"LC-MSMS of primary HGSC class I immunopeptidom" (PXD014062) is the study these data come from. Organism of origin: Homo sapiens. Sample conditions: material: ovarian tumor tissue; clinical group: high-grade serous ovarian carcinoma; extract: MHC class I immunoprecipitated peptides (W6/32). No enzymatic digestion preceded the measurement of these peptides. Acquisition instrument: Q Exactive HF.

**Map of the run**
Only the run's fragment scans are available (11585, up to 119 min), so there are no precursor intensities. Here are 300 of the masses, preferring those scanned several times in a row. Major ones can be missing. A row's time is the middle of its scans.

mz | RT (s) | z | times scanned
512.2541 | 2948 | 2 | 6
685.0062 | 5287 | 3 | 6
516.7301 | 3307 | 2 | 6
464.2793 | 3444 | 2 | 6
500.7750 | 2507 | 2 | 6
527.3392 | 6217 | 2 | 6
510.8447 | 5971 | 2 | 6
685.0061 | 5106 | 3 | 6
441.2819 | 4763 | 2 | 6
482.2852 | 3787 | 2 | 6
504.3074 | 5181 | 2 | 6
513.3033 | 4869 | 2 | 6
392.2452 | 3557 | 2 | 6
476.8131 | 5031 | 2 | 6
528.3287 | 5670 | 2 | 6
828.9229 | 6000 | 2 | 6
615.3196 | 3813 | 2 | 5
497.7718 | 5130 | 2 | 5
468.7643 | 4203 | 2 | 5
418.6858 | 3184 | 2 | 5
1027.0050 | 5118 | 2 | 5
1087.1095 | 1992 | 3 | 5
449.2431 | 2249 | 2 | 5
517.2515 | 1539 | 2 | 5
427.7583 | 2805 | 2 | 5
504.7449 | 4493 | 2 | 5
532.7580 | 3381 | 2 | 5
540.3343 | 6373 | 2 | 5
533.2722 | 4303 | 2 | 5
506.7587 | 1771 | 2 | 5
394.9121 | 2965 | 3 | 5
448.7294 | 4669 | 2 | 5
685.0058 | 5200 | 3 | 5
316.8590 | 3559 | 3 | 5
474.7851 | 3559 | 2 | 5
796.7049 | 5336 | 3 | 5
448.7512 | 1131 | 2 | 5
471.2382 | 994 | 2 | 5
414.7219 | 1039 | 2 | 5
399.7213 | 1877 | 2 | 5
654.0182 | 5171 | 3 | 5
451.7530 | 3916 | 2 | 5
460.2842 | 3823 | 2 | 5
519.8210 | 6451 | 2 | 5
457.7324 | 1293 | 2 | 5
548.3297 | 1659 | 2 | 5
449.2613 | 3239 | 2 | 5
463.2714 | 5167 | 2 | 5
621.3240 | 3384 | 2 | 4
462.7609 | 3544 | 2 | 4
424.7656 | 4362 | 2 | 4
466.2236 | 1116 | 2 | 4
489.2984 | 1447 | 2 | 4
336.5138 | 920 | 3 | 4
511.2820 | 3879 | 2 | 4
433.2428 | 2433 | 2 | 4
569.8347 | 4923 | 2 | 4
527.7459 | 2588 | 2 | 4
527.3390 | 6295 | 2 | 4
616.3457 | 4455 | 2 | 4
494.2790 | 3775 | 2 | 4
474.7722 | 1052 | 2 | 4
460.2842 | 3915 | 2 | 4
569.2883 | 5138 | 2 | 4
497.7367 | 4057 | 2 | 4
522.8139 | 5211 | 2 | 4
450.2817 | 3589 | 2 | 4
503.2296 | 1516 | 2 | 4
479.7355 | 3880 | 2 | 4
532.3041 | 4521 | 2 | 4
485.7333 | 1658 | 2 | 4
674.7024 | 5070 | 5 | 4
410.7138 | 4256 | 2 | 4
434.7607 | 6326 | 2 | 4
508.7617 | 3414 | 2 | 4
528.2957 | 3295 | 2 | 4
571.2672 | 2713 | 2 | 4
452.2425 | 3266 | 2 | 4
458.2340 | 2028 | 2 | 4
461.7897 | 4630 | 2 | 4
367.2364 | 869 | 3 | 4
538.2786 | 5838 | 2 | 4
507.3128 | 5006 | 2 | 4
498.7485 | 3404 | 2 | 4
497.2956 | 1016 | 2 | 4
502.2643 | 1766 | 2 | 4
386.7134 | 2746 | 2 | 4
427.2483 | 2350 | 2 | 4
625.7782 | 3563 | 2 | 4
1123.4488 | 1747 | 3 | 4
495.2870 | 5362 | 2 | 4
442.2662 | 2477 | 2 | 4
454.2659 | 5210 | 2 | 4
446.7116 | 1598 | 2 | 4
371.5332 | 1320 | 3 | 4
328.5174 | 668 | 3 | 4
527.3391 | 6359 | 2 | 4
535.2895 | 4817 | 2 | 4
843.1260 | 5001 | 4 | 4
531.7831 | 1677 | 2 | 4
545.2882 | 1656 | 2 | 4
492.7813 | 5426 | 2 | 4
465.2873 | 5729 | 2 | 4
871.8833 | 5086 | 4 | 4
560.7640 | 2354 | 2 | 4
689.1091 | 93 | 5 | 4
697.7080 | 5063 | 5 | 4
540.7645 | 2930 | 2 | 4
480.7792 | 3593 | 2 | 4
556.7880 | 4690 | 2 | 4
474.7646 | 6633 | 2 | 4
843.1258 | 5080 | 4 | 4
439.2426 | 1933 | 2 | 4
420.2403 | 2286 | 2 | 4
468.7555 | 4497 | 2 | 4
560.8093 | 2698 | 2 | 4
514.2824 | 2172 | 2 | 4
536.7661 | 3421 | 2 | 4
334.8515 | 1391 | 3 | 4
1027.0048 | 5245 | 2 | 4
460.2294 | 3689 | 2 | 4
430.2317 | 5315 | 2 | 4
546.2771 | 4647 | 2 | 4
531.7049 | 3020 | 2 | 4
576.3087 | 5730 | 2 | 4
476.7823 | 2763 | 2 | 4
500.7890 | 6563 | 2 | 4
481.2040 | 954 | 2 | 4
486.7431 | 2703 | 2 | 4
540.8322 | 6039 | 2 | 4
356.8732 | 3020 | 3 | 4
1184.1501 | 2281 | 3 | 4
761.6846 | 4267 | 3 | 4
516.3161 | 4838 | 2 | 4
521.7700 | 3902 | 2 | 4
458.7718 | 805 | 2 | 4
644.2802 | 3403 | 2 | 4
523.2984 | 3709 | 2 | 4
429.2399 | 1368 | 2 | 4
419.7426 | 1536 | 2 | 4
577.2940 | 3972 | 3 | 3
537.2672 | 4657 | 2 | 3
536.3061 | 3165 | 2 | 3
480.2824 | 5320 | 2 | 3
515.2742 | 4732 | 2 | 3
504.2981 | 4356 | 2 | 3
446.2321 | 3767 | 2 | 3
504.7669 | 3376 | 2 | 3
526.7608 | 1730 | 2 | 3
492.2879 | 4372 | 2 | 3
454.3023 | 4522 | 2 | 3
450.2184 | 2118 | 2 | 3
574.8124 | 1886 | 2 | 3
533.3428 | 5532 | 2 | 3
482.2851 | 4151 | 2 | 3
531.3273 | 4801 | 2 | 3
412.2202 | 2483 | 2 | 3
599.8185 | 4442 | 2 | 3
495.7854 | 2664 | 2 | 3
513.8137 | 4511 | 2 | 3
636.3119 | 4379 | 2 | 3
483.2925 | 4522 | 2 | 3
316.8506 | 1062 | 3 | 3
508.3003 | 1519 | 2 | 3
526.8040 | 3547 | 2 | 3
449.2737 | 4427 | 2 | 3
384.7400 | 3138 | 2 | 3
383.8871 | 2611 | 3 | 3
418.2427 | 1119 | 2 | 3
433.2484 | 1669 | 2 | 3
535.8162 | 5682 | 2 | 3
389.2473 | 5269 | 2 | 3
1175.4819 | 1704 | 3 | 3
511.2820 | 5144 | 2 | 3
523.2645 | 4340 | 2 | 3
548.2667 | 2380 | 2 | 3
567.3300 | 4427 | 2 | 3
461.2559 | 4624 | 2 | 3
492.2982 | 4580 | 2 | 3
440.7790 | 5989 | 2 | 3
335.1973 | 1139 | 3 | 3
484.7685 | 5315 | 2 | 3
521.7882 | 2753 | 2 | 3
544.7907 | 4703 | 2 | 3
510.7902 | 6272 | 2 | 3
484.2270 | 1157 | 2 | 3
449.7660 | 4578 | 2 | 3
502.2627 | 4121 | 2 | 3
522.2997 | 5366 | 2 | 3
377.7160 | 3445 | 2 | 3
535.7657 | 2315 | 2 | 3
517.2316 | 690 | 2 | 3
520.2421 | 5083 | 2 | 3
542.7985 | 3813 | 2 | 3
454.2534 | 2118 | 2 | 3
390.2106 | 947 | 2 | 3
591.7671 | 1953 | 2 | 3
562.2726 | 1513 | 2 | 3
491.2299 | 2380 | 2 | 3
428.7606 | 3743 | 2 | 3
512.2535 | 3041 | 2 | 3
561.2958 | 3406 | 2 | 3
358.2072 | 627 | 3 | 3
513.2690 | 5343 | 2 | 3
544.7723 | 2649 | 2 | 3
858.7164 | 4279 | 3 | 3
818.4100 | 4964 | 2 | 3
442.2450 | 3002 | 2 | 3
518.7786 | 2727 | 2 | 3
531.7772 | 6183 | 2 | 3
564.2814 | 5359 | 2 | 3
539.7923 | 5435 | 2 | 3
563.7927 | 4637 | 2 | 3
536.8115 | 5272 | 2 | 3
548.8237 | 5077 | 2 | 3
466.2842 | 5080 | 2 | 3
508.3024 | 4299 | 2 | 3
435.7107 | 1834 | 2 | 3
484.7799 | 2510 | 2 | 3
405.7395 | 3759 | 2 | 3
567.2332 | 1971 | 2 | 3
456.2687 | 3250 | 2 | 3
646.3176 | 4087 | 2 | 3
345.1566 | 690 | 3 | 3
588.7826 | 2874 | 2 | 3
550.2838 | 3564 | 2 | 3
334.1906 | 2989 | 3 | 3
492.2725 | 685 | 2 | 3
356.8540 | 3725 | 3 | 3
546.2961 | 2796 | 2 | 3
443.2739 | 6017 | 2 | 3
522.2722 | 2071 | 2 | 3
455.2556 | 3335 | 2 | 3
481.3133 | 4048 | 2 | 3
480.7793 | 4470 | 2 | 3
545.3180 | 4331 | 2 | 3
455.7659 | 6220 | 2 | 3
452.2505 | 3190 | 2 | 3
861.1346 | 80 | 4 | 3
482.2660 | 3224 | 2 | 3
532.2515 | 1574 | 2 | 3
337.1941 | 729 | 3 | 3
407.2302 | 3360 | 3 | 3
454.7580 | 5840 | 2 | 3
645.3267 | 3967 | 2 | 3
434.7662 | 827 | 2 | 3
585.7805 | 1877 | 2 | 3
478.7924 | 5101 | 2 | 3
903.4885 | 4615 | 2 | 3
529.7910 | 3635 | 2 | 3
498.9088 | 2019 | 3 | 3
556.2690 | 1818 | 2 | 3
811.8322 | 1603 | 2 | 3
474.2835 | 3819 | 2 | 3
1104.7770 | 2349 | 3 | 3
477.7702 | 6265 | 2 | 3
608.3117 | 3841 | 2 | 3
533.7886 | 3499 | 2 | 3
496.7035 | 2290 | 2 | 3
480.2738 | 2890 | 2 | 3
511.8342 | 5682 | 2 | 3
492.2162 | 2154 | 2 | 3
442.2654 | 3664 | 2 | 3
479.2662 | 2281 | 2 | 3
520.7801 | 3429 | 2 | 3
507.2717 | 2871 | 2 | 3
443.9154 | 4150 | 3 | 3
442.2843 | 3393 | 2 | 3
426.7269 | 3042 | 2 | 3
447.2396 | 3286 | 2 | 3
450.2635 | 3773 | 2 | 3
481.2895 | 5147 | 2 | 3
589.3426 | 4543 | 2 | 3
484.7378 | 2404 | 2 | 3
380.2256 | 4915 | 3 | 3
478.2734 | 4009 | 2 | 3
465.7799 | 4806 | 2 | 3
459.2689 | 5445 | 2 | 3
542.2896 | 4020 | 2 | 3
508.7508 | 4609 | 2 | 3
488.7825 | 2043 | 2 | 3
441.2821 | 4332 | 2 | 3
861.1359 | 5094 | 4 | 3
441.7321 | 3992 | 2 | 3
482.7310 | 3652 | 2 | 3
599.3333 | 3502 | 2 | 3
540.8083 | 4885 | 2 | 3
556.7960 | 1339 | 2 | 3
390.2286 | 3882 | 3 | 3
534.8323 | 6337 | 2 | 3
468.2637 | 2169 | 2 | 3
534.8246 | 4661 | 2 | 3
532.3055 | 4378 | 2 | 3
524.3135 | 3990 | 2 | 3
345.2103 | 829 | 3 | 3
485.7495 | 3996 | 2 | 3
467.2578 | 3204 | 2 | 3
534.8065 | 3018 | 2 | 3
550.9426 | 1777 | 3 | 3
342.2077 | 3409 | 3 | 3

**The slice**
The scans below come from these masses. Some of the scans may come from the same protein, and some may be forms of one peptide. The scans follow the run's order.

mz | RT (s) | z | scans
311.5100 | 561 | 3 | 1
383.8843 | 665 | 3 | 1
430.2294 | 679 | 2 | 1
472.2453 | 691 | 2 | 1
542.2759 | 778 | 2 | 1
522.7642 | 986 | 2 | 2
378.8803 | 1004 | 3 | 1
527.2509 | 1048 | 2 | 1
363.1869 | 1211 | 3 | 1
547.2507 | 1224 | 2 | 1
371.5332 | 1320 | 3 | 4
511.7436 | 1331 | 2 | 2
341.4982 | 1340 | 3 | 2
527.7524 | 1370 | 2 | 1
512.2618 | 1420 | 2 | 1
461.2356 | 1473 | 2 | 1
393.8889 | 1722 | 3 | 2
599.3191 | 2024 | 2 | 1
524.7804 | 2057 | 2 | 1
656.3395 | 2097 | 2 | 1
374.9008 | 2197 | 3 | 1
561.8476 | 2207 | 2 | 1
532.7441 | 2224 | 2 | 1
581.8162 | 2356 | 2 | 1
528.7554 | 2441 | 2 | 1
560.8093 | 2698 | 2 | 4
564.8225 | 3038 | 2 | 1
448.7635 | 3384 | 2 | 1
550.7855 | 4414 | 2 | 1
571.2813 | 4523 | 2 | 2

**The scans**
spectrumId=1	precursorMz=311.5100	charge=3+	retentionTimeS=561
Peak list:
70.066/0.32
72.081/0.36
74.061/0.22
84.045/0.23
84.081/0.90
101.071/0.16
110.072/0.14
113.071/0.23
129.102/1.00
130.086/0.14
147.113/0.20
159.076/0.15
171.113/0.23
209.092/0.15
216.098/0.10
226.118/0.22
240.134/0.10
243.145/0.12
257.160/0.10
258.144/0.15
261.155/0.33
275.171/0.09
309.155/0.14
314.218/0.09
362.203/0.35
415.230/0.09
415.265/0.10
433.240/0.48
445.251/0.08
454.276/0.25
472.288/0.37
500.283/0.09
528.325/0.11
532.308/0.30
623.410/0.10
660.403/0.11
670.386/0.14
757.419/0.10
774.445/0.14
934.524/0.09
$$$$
Peptide: GTNKVASQK - confident
Ions assigned:
y1-H2O: 129.10
K-NH3 immonium: 84.08
y4: 433.24
a5: 472.29
V immonium: 72.08
y3: 362.20
y5: 532.31
Q-NH3 immonium: 84.05
y1^2: 74.06
y1: 147.11
Q immonium: 101.07
b2: 159.08
y2-NH3: 258.14
y7: 774.45
y1-NH3: 130.09
y6: 660.40
y7-NH3: 757.42
y2-H2O: 257.16
y4-H2O: 415.23
b5: 500.28
y2: 275.17

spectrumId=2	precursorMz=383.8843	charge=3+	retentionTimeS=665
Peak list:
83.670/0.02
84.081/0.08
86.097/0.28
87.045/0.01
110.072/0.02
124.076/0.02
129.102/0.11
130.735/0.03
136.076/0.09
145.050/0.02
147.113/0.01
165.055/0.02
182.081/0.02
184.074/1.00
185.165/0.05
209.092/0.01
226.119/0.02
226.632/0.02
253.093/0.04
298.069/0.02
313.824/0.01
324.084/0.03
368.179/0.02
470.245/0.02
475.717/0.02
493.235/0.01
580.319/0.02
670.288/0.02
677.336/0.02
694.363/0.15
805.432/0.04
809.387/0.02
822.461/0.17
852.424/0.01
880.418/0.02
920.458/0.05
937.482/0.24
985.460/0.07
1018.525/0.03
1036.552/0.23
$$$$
Peptide: IVDKNNRYK - confident
Ions assigned:
L/I immonium: 86.10
y7: 937.48
y8: 1036.55
y6: 822.46
y5: 694.36
y1-H2O: 129.10
Y immonium: 136.08
K-NH3 immonium: 84.08
y7-NH3: 920.46
a2: 185.17
y6-NH3: 805.43
y5-NH3: 677.34
y4: 580.32
y1: 147.11

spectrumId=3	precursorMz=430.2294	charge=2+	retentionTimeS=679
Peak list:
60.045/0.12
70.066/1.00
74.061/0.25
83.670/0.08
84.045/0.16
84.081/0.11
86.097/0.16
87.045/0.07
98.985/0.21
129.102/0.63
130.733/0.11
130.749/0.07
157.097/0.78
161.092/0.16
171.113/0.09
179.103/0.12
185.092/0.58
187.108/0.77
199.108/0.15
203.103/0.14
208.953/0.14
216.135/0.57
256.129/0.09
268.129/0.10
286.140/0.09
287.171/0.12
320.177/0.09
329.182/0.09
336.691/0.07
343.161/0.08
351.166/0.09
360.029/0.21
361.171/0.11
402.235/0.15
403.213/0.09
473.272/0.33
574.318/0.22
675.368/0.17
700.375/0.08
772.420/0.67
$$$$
Peptide: SPTTASKPA - confident
Ions assigned:
P immonium: 70.07
a2: 157.10
y2: 187.11
y8: 772.42
b2: 185.09
SK internal: 216.14
y5: 473.27
T immonium: 74.06
y6: 574.32
y7: 675.37
y4: 402.24
PT internal: 199.11
TT internal: 203.10
ASK internal: 287.17
a1: 60.05
TTAS internal: 361.17
K-NH3 immonium: 84.08
b3-H2O: 268.13
PT-CO internal: 171.11
y7-H2O^2: 329.18
b3: 286.14

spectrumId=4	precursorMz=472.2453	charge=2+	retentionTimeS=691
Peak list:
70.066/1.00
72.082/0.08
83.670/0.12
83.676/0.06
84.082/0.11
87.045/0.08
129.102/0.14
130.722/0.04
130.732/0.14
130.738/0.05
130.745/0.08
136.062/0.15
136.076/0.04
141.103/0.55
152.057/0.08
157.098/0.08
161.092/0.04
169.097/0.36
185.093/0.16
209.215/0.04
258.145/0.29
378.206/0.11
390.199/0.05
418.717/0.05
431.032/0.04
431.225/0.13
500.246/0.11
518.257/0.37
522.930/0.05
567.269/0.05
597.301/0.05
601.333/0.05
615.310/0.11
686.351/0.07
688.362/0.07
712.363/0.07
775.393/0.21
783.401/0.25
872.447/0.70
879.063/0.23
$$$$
Peptide: APSSSKQPAA - confident
Ions assigned:
P immonium: 70.07
y9: 872.45
a2: 141.10
b2: 169.10
y3: 258.15
b8: 783.40
y8: 775.39
PS internal: 185.09
SSKQ internal: 431.23
K-NH3 immonium: 84.08
PSSSKQ internal: 615.31
PS-CO internal: 157.10
y7: 688.36
b7: 686.35
y6: 601.33
SSSK internal: 390.20
b9-H2O^2: 418.72
y2: 161.09

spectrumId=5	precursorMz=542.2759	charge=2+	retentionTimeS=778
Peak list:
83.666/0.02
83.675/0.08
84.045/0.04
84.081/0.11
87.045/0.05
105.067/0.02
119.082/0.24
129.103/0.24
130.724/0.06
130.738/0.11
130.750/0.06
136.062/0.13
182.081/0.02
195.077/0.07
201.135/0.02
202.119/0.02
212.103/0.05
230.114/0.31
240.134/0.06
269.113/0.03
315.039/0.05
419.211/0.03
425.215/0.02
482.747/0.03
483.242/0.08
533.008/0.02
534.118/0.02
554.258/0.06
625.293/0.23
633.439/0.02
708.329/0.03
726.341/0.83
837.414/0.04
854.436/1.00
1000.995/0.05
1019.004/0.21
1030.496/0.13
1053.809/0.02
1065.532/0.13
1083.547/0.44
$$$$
Peptide: TQKTAERSY - confident
Ions assigned:
y7: 854.44
y6: 726.34
prec: 1083.55
b2: 230.11
y5: 625.29
K-NH3 immonium: 84.08
y8-NH3^2: 483.24
y4: 554.26
b2-H2O: 212.10
E-H2O immonium: 84.05
y7-NH3: 837.41
y8-H2O^2: 482.75
y7-NH3^2: 419.21
y2: 269.11
y6-H2O: 708.33
y1: 182.08
y3: 425.22
a2: 202.12

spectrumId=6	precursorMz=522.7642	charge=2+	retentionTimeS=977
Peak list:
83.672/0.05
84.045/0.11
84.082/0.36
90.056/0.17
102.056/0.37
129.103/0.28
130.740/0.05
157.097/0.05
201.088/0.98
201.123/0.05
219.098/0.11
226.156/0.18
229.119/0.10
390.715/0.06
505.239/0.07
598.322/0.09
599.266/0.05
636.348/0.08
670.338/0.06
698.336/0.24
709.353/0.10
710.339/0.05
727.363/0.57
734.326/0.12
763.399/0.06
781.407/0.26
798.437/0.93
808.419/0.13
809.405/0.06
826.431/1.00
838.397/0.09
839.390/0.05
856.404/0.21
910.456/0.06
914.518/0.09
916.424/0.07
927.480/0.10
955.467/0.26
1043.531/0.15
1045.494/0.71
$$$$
Peptide: KPKEDEVEA - confident
Ions assigned:
b7: 826.43
y2-H2O: 201.09
a7: 798.44
b6: 727.36
E immonium: 102.06
K-NH3 immonium: 84.08
b8: 955.47
PKEDEV internal: 698.34
b2: 226.16
y1: 90.06
b7-H2O: 808.42
y2: 219.10
E-H2O immonium: 84.05
a8: 927.48
EV internal: 229.12
b6-H2O: 709.35
b5: 598.32
y8: 916.42
b7-NH3: 809.41
PKEDE internal: 599.27
b6-NH3: 710.34
EV-CO internal: 201.12

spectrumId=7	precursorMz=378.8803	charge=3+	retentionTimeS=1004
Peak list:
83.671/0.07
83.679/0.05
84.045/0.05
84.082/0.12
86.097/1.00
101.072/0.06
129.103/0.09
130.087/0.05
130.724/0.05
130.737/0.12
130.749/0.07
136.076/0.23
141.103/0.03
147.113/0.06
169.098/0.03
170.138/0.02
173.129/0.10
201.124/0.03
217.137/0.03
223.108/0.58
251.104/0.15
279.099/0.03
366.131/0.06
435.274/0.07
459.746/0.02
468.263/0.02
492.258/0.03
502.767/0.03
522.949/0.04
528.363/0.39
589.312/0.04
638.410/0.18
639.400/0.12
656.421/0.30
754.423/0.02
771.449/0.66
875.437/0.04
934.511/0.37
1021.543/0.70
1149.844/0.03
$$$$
Peptide: LSYDQPRKK - confident
Ions assigned:
L/I immonium: 86.10
y8: 1021.54
y6: 771.45
SY-CO internal: 223.11
y4: 528.36
y7: 934.51
y5: 656.42
Y immonium: 136.08
SY internal: 251.10
y5-NH3: 639.40
K-NH3 immonium: 84.08
a2: 173.13
y1-H2O: 129.10
Q immonium: 101.07
y1: 147.11
SYD internal: 366.13
y1-NH3: 130.09
Q-NH3 immonium: 84.05
YD internal: 279.10
y8-NH3^2: 502.77
b2: 201.12
y6-NH3: 754.42

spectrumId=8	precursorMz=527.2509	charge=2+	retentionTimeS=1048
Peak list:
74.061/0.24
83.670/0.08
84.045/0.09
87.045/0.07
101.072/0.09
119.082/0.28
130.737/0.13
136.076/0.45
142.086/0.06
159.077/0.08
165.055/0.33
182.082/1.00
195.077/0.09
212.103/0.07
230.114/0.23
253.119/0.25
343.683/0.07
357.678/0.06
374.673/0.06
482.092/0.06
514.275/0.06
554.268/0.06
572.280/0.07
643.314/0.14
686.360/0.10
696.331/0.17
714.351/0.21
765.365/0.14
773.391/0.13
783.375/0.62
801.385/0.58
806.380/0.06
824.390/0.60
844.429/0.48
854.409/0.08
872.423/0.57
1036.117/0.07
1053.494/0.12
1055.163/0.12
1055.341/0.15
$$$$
Peptide: TQQREASAY - confident
Ions assigned:
y1: 182.08
b7-H2O: 783.38
y7: 824.39
b7: 801.39
b8: 872.42
a8: 844.43
Y immonium: 136.08
y2: 253.12
a1: 74.06
b2: 230.11
b6: 714.35
y6: 696.33
b5: 643.31
a7: 773.39
prec: 1053.49
a6: 686.36
Q immonium: 101.07
E-H2O immonium: 84.05
AS internal: 159.08
b8-H2O: 854.41
b2-H2O: 212.10
b4: 514.28
y7-H2O: 806.38
b6^2: 357.68

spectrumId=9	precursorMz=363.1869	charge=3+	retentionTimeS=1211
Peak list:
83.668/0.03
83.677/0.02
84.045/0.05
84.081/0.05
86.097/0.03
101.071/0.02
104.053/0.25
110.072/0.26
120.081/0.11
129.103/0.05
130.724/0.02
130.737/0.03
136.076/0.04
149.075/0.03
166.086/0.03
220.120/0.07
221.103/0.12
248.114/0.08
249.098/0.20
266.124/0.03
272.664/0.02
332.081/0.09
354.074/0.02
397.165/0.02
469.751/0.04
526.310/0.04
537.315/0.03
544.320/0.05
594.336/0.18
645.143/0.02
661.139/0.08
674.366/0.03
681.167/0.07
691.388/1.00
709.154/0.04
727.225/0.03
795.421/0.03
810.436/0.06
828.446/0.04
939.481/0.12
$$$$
Peptide: MQHPGSRKF - confident
Ions assigned:
y6: 691.39
H immonium: 110.07
M immonium: 104.05
y5: 594.34
y8-NH3: 939.48
F immonium: 120.08
y7-H2O: 810.44
K-NH3 immonium: 84.08
Q-NH3 immonium: 84.05
PGSRK internal: 526.31
y7: 828.45
y8-H2O^2: 469.75
QH internal: 266.12
y4: 537.32
y6-NH3: 674.37
y1: 166.09
b3: 397.17
Q immonium: 101.07

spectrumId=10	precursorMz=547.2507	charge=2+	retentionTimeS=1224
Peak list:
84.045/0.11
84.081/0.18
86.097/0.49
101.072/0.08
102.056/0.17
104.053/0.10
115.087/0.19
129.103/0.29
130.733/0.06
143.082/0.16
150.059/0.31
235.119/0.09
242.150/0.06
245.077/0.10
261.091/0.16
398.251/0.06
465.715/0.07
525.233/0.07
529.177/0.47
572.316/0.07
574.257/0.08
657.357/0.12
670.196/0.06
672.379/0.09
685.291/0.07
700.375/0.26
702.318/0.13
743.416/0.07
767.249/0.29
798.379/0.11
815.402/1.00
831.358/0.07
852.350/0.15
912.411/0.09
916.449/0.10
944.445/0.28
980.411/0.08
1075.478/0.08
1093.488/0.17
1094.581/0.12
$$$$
Peptide: IQRSSQDEM - confident
Ions assigned:
b7: 815.40
L/I immonium: 86.10
y1: 150.06
b8: 944.45
b6: 700.38
E immonium: 102.06
y2-H2O: 261.09
y7: 852.35
b7-NH3: 798.38
E-H2O immonium: 84.05
a8: 916.45
DE internal: 245.08
M immonium: 104.05
a6: 672.38
Q immonium: 101.07
y8: 980.41
b5: 572.32
b2: 242.15
b3: 398.25

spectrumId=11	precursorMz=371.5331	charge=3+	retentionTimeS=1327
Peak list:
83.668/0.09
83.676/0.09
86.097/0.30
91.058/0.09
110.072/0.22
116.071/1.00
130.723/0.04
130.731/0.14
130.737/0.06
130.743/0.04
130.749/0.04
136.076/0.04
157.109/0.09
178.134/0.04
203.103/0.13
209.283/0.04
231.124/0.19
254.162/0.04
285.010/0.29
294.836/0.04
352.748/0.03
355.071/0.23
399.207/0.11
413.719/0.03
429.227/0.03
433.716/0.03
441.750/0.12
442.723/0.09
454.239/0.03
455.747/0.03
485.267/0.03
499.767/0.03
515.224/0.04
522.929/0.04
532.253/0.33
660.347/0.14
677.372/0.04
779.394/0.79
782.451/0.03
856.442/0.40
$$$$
Peptide: RPYDKHISP - confident
Ions assigned:
y1: 116.07
b6-H2O: 779.39
b4: 532.25
L/I immonium: 86.10
H immonium: 110.07
b5: 660.35
y2: 203.10
b6^2: 399.21
Y immonium: 136.08
b4-NH3: 515.22
b2: 254.16
b7^2: 455.75

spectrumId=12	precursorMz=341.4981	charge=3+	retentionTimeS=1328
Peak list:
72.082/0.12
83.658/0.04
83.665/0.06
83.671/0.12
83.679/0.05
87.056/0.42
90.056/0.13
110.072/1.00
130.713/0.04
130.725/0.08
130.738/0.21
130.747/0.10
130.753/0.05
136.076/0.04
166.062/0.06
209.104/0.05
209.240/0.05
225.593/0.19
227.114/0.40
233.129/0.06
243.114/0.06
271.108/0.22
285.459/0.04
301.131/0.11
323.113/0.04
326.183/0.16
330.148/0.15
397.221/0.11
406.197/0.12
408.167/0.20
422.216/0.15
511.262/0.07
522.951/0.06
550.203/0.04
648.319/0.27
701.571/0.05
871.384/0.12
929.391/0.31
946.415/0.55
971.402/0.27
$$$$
Peptide: NPYHNAVHA - confident
Ions assigned:
H immonium: 110.07
a1: 87.06
y2: 227.11
y6: 648.32
y3: 326.18
HNAV internal: 422.22
y1: 90.06
y7^2: 406.20
V immonium: 72.08
y4: 397.22
YH internal: 301.13
y5: 511.26
y2-H2O: 209.10
Y immonium: 136.08

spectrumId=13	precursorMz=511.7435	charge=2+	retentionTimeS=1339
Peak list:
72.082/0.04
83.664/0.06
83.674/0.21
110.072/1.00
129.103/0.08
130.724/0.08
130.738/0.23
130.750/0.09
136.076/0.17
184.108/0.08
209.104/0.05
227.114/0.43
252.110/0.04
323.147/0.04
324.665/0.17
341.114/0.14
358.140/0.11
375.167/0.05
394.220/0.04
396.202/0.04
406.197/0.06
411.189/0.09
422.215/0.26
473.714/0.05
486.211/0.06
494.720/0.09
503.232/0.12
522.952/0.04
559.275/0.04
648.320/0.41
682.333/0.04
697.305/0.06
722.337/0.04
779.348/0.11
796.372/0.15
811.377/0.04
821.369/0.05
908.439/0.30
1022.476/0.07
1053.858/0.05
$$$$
The same neutral mass as scan 12, at another charge and at about the same time. The peaks in common include scan 12's y2, y6 and y7^2.
Peptide: NPYHNAVHA - confident
Ions assigned:
H immonium: 110.07
y2: 227.11
y6: 648.32
y8: 908.44
HNAV internal: 422.22
Y immonium: 136.08
y6^2: 324.67
b7: 796.37
prec-NH3^2: 503.23
b3-NH3: 358.14
b7-NH3: 779.35
a2: 184.11
prec: 1022.48
YHNA internal: 486.21
b6: 697.31
y7^2: 406.20
b3: 375.17
y2-H2O: 209.10
HNA internal: 323.15
HN internal: 252.11
V immonium: 72.08
PYHNAV internal: 682.33

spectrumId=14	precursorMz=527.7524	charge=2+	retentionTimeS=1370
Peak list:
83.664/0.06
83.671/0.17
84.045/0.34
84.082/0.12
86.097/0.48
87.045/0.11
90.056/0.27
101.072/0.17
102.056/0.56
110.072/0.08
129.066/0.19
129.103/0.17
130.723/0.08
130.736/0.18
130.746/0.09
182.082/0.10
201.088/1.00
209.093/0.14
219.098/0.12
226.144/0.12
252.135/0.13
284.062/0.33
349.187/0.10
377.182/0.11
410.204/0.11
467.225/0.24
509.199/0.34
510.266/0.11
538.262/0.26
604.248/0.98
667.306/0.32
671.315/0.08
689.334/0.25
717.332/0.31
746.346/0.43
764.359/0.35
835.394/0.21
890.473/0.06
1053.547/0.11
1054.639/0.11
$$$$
Peptide: unknown

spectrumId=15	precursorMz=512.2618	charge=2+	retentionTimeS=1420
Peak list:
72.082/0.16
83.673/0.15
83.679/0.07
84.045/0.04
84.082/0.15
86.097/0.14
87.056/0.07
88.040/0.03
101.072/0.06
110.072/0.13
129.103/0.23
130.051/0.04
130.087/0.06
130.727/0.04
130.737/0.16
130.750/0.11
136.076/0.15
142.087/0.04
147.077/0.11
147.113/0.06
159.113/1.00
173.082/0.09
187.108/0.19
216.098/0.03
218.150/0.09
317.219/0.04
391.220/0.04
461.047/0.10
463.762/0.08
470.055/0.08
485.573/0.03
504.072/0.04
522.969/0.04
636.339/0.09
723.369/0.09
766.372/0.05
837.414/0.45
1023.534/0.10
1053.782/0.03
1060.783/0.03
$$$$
Peptide: none found

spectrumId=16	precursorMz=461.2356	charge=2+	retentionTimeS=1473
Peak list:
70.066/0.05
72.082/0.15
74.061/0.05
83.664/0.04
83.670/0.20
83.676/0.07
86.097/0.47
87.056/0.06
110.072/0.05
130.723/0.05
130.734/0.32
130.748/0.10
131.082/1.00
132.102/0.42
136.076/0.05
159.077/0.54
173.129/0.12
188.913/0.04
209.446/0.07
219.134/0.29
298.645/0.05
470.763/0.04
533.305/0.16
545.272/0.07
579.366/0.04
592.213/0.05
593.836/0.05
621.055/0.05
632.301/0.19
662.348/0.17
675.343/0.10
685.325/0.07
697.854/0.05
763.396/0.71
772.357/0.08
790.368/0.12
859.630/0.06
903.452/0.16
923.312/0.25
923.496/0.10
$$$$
Peptide: SATERSASL - confident
Ions assigned:
a2: 131.08
y7: 763.40
b2: 159.08
L/I immonium: 86.10
y1: 132.10
y2: 219.13
b6: 632.30
y6: 662.35
y5: 533.31
b8: 790.37
b8-H2O: 772.36
b7-H2O: 685.33
b5: 545.27
T immonium: 74.06

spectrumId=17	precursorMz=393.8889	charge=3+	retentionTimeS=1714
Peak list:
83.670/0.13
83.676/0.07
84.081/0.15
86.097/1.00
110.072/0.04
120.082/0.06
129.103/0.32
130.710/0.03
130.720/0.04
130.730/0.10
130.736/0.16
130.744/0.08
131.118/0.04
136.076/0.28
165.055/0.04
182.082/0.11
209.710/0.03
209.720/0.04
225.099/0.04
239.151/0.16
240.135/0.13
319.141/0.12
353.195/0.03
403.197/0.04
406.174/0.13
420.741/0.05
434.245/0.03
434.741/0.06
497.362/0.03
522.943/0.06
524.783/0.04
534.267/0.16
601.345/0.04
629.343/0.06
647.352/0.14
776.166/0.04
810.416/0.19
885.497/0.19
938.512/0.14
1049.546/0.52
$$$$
Peptide: IQKYIKSHY - confident
Ions assigned:
L/I immonium: 86.10
y8-NH3: 1049.55
Y immonium: 136.08
y6: 810.42
y4: 534.27
K-NH3 immonium: 84.08
y7: 938.51
y5: 647.35
y3: 406.17
y2: 319.14
y1: 182.08
y5-H2O: 629.34
H immonium: 110.07
SH internal: 225.10
y8-H2O^2: 524.78
KSH internal: 353.20

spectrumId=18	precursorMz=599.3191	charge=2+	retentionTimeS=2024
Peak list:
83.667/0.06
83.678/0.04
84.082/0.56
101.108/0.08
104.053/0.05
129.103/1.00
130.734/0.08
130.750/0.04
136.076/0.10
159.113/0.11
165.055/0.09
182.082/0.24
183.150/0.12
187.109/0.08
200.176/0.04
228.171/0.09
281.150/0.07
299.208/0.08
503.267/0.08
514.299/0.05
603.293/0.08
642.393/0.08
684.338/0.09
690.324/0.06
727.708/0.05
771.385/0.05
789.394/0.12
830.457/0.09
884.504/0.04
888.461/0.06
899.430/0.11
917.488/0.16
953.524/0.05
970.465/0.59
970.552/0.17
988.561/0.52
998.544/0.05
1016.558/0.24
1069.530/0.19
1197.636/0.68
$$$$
Peptide: KVASQKGMSVY - confident
Ions assigned:
prec: 1197.64
y9: 970.47
K-NH3 immonium: 84.08
a10: 988.56
y1: 182.08
b10: 1016.56
y10: 1069.53
b9: 917.49
y8: 899.43
Y immonium: 136.08
b8: 830.46
y6: 684.34
b2: 228.17
b6: 642.39
b3: 299.21
a1: 101.11
y2: 281.15
b5: 514.30
M immonium: 104.05
b10-H2O: 998.54
a2: 200.18

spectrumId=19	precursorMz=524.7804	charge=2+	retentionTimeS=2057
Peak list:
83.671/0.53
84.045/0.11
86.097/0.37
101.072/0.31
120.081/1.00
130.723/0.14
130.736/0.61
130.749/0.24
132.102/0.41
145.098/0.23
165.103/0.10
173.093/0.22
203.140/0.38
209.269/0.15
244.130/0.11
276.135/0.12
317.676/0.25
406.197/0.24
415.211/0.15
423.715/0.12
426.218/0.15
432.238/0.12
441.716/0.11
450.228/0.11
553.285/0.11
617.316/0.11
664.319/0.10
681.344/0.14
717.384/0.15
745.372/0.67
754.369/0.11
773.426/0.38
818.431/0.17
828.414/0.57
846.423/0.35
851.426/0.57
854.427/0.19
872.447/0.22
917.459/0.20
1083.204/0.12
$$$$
Peptide: FQRQGQTAL - confident
Ions assigned:
F immonium: 120.08
b6: 745.37
b7-H2O: 828.41
y1: 132.10
y2: 203.14
y7: 773.43
L/I immonium: 86.10
b7: 846.42
Q immonium: 101.07
TA-CO internal: 145.10
TA internal: 173.09
b8: 917.46
a7: 818.43
b3-NH3: 415.21
a6: 717.38
b7^2: 423.72
b2: 276.14
b3: 432.24
b5: 617.32
b8-H2O^2: 450.23
Q-NH3 immonium: 84.05

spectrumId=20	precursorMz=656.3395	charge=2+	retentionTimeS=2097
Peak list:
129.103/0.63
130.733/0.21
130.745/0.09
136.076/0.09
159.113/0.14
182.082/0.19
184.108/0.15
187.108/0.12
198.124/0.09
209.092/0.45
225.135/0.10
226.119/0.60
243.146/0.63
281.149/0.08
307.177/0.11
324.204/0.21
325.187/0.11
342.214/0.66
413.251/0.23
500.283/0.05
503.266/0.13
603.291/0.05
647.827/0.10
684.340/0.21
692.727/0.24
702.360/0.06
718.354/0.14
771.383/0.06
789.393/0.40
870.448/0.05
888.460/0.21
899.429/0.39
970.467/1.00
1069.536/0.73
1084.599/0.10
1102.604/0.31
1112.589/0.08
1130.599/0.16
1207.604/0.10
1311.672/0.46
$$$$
Compared with scan 18, this peptide measures about 114.04 Da heavier. Recurring here: that scan's y1, y2, y6, y8, y9 and y10. Moved by the same mass: that scan's b2 to 342.21 (b3 here), b3 to 413.25 (b4 here), b10 to 1130.60 (b11 here).
Peptide: NKVASQKGMSVY - confident
Ions assigned:
y9: 970.47
y10: 1069.54
b3: 342.21
b2: 243.15
b2-NH3: 226.12
prec: 1311.67
y8: 899.43
a11: 1102.60
b4: 413.25
b3-H2O: 324.20
y6: 684.34
y1: 182.08
b11: 1130.60
SV-CO internal: 159.11
SV internal: 187.11
b3-NH3: 325.19
b2-H2O: 225.14
prec-NH3^2: 647.83
Y immonium: 136.08
y2: 281.15
b11-H2O: 1112.59
b5: 500.28

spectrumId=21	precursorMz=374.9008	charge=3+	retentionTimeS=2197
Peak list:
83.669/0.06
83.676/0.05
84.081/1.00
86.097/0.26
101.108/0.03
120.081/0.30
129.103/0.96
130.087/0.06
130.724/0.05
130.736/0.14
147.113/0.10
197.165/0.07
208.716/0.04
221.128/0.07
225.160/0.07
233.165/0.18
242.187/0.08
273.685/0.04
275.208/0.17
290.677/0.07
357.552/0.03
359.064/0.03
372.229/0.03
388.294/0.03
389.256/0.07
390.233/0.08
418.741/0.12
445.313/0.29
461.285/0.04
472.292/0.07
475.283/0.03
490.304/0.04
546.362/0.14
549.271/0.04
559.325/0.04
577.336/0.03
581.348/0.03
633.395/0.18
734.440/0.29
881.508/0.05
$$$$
Peptide: KLFTSTGLKK - confident
Ions assigned:
K-NH3 immonium: 84.08
y1-H2O: 129.10
F immonium: 120.08
y4: 445.31
y7: 734.44
L/I immonium: 86.10
y6: 633.40
y2: 275.21
y5: 546.36
y1: 147.11
b2: 242.19
b4-H2O: 472.29
b3: 389.26
b2-NH3: 225.16
y1-NH3: 130.09
y8: 881.51
y5^2: 273.69
b4: 490.30
b5-H2O: 559.33
b3-NH3: 372.23
y3: 388.29
b5: 577.34
a1: 101.11

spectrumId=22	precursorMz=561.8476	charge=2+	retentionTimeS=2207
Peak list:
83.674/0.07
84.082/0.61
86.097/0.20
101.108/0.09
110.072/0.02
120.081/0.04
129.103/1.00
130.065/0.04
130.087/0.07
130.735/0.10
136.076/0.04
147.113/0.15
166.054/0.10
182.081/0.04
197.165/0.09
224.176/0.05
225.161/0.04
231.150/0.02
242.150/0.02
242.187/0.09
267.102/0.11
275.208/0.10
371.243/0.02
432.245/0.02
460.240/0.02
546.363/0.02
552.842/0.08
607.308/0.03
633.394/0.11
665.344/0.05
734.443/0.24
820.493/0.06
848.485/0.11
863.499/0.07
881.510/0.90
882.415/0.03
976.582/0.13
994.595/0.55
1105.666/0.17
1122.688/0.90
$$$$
The same neutral mass as scan 21, in a different charge state and at about the same time. The peaks in common include that scan's b2, y1, y2, y5, y6, y7 and y8.
Peptide: KLFTSTGLKK - confident
Ions assigned:
y1-H2O: 129.10
y8: 881.51
prec: 1122.69
K-NH3 immonium: 84.08
y9: 994.60
y7: 734.44
L/I immonium: 86.10
y1: 147.11
b9: 976.58
y6: 633.39
b8: 848.49
y2: 275.21
b2: 242.19
a1: 101.11
prec-H2O^2: 552.84
y1-NH3: 130.09
y8-H2O: 863.50
a8: 820.49
b2-H2O: 224.18
b2-NH3: 225.16
F immonium: 120.08
y5: 546.36
b3-H2O: 371.24

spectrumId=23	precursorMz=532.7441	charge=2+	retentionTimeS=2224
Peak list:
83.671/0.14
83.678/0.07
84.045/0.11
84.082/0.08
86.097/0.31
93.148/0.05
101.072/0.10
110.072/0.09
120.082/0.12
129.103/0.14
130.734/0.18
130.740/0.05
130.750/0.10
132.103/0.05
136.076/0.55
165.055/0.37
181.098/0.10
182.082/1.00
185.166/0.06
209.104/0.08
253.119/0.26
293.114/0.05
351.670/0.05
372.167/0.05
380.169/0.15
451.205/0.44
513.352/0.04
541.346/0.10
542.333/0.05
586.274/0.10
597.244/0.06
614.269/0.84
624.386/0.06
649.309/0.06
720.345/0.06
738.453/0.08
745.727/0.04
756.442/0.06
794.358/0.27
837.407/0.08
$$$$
Peptide: NQHAYPTAY - confident
Ions assigned:
y1: 182.08
b5: 614.27
Y immonium: 136.08
b4: 451.21
b7-H2O: 794.36
y2: 253.12
b3: 380.17
Q-NH3 immonium: 84.05
Q immonium: 101.07
a5: 586.27
H immonium: 110.07
HA internal: 209.10
b5-NH3: 597.24
HAY internal: 372.17

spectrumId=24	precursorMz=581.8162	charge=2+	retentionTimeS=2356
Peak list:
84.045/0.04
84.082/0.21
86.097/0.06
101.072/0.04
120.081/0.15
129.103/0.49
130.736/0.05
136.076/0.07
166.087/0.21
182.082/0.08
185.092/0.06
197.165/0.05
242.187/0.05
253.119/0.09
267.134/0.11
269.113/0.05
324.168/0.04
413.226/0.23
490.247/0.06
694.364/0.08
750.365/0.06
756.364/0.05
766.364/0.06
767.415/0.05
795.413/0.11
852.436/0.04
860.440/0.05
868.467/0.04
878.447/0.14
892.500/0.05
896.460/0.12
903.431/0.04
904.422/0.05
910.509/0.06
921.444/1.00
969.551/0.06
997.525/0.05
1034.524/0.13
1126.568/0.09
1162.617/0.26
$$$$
Peptide: KLPRAEQSSF - probable
Ions assigned:
y8: 921.44
prec: 1162.62
y1: 166.09
K-NH3 immonium: 84.08
F immonium: 120.08
y9: 1034.52
y2: 253.12
b8: 910.51
L/I immonium: 86.10
b8-H2O: 892.50
y8-NH3: 904.42
b2: 242.19
y8-H2O: 903.43
Q immonium: 101.07
E-H2O immonium: 84.05
Probable co-eluting peptide: RQQPPSTTTF, 2+, precursor 581.79. Ions: y2 267.13, b3 413.23, b6 694.36, y7 750.37, b7 795.41, b8 896.46

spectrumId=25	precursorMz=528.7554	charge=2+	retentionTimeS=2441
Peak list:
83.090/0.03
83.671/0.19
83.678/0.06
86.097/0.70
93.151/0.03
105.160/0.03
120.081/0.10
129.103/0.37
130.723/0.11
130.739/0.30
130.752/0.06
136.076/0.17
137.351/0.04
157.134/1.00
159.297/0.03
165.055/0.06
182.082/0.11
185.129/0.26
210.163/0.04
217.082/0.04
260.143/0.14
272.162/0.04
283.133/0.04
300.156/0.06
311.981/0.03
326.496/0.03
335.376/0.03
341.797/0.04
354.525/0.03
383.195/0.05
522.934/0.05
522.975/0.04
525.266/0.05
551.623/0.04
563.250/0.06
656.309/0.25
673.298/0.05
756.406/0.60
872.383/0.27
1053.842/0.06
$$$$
Peptide: ALSEMKSQY - confident
Ions assigned:
a2: 157.13
L/I immonium: 86.10
y7: 872.38
b2: 185.13
y5: 656.31
Y immonium: 136.08
MK internal: 260.14
y1: 182.08
y4: 525.27
b4-H2O: 383.20
SE internal: 217.08
b3: 272.16

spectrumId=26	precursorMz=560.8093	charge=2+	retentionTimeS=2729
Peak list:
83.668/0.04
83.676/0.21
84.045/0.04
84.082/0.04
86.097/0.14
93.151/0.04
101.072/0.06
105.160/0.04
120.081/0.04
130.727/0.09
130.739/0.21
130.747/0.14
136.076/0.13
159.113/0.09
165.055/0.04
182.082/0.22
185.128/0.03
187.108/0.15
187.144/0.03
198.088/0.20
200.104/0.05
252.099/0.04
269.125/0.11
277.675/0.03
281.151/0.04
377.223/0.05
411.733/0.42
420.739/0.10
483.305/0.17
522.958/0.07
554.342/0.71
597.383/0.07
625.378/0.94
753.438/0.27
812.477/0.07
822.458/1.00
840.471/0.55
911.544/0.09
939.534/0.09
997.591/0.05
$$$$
Peptide: LRNQLQSVY - likely
Ions assigned:
b7-H2O: 822.46
b5: 625.38
b7: 840.47
b7-H2O^2: 411.73
b6: 753.44
y1: 182.08
SV internal: 187.11
L/I immonium: 86.10
Y immonium: 136.08
b7^2: 420.74
SV-CO internal: 159.11
b8: 939.53
a8: 911.54
a5: 597.38
a7: 812.48
Q immonium: 101.07
b6^2: 377.22
y2: 281.15
Q-NH3 immonium: 84.05

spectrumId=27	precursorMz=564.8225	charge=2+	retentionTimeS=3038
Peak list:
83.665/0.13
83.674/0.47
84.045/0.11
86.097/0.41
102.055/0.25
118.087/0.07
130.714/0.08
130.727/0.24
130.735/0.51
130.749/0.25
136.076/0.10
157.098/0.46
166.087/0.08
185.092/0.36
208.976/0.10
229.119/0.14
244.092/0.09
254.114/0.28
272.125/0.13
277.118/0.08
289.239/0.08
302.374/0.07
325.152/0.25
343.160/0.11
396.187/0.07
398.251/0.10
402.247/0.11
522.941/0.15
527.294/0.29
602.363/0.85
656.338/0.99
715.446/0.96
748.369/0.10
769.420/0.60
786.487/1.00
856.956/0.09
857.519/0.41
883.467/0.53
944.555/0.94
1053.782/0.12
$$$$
Peptide: SPSAAITVQRV - confident
Ions assigned:
y7: 786.49
y6: 715.45
y9: 944.56
y5: 602.36
a2: 157.10
y8: 857.52
L/I immonium: 86.10
b2: 185.09
b3-H2O: 254.11
b4-H2O: 325.15
b3: 272.13
Q-NH3 immonium: 84.05
y3: 402.25
b4: 343.16
y1: 118.09
b5-H2O: 396.19

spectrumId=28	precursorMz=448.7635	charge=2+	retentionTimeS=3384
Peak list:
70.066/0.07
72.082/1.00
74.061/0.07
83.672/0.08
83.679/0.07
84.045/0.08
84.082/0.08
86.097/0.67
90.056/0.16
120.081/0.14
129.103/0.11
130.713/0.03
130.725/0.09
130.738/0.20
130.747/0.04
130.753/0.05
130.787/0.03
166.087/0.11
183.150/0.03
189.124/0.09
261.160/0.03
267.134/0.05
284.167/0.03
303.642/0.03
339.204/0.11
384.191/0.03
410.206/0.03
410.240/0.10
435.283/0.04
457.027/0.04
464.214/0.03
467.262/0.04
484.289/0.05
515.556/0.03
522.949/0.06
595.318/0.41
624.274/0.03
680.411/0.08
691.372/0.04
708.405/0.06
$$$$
Peptide: APLQGQLVA - confident
Ions assigned:
V immonium: 72.08
L/I immonium: 86.10
b6: 595.32
y1: 90.06
PLQ internal: 339.20
b4: 410.24
y2: 189.12
Q-NH3 immonium: 84.05
a7: 680.41
P immonium: 70.07
b7: 708.41
b7-NH3: 691.37
b5: 467.26

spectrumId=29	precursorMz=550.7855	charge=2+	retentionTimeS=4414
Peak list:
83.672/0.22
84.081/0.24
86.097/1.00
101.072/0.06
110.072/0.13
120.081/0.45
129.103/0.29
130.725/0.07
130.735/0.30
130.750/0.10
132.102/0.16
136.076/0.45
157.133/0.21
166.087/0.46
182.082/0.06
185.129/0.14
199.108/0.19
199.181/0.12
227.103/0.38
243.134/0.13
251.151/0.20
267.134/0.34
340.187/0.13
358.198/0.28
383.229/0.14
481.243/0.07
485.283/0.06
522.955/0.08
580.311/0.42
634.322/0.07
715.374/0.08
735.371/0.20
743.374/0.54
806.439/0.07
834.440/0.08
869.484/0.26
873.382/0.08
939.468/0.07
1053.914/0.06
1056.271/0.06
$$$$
Peptide: HLTEVYPEL - confident
Ions assigned:
L/I immonium: 86.10
b6: 743.37
Y immonium: 136.08
b5: 580.31
PE internal: 227.10
y3: 358.20
b2: 251.15
PE-CO internal: 199.11
y1: 132.10
y2-H2O: 243.13
H immonium: 110.07
y3-H2O: 340.19
a6: 715.37
b4: 481.24

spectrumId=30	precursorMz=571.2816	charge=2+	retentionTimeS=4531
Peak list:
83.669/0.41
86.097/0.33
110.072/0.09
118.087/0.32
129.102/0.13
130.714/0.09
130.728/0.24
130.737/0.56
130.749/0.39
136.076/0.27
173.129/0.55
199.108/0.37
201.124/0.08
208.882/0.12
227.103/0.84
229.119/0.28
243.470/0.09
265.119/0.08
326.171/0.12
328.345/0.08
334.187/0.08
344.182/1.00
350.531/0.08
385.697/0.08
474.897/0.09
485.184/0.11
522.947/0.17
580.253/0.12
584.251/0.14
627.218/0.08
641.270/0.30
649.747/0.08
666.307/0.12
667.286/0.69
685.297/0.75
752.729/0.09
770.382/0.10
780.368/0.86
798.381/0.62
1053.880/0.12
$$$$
Peptide: SLMDHTIPEV - confident
Ions assigned:
y3: 344.18
b7-H2O: 780.37
PE internal: 227.10
b6: 685.30
b6-H2O: 667.29
b7: 798.38
a2: 173.13
PE-CO internal: 199.11
L/I immonium: 86.10
y1: 118.09
y2-H2O: 229.12
b5: 584.25
y3-H2O: 326.17
MDHT internal: 485.18
H immonium: 110.07
b2: 201.12

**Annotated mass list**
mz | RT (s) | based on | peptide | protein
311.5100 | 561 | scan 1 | GTNKVASQK | CNN3
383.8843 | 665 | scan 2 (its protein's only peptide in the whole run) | IVDKNNRYK | PRDM11 (rests on one peptide)
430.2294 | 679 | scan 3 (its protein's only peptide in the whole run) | SPTTASKPA | ZBTB11 (rests on one peptide)
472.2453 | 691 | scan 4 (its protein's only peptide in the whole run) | APSSSKQPAA | NUP188 (rests on one peptide)
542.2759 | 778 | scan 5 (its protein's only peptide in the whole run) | TQKTAERSY | EXOC7 (rests on one peptide)
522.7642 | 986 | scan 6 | KPKEDEVEA | AKAP12
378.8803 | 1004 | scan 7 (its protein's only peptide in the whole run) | LSYDQPRKK | ELOA (rests on one peptide)
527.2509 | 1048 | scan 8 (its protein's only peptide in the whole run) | TQQREASAY | SDCCAG8 (rests on one peptide)
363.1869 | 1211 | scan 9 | MQHPGSRKF | MUC16
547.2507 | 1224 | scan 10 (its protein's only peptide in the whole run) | IQRSSQDEM | PJA2 (rests on one peptide)
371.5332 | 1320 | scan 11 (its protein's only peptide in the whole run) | RPYDKHISP | SCD5 (rests on one peptide)
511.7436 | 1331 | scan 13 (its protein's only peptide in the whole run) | NPYHNAVHA | PDE7A (or a close relative) (rests on one peptide)
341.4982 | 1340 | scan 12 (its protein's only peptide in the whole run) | NPYHNAVHA | PDE7A (or a close relative) (rests on one peptide)
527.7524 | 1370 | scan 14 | unlabelled | -
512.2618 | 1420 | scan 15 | unlabelled | -
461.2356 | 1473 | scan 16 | SATERSASL | MUC16
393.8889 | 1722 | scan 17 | IQKYIKSHY | H1-0
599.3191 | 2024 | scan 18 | KVASQKGMSVY | CNN3
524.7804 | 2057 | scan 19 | FQRQGQTAL | MUC16
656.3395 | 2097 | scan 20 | NKVASQKGMSVY | CNN3
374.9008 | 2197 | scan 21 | KLFTSTGLKK | AKAP12
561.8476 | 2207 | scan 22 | KLFTSTGLKK | AKAP12
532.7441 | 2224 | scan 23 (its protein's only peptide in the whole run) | NQHAYPTAY | DMKN (rests on one peptide)
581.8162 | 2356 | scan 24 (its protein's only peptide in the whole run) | KLPRAEQSSF | MRC2 (rests on one peptide)
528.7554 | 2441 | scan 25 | ALSEMKSQY | RAI14
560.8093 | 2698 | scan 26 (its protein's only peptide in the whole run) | LRNQLQSVY (uncertain) | PCGF1, if the peptide is right (rests on one peptide)
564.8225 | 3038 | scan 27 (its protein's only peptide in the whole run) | SPSAAITVQRV | EIF4G3 (rests on one peptide)
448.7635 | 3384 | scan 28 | APLQGQLVA | SDCBP
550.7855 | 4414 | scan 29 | HLTEVYPEL | MUC16
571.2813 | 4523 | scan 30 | SLMDHTIPEV | SDCBP

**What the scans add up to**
- Scans 1, 18 and 20: 3 peptides of Calponin-3 (CNN3, Q15417). These scans cover residues 248-261 of its 329 residues.
- Scans 6, 21 and 22: 2 peptides of A-kinase anchor protein 12 (AKAP12, Q02952). These scans cover residues 315-323 and 518-527 of its 1782 residues.
- Scans 9, 16, 19 and 29: 4 peptides of Mucin-16 (MUC16, Q8WXI7). These scans cover residues 1585-1593, 3850-3858, 8721-8729 and 13652-13660 of its 14507 residues.
- Scans 28 and 30: 2 peptides of Syntenin-1 (SDCBP, O00560). These scans cover residues 76-84 and 289-298 of its 298 residues.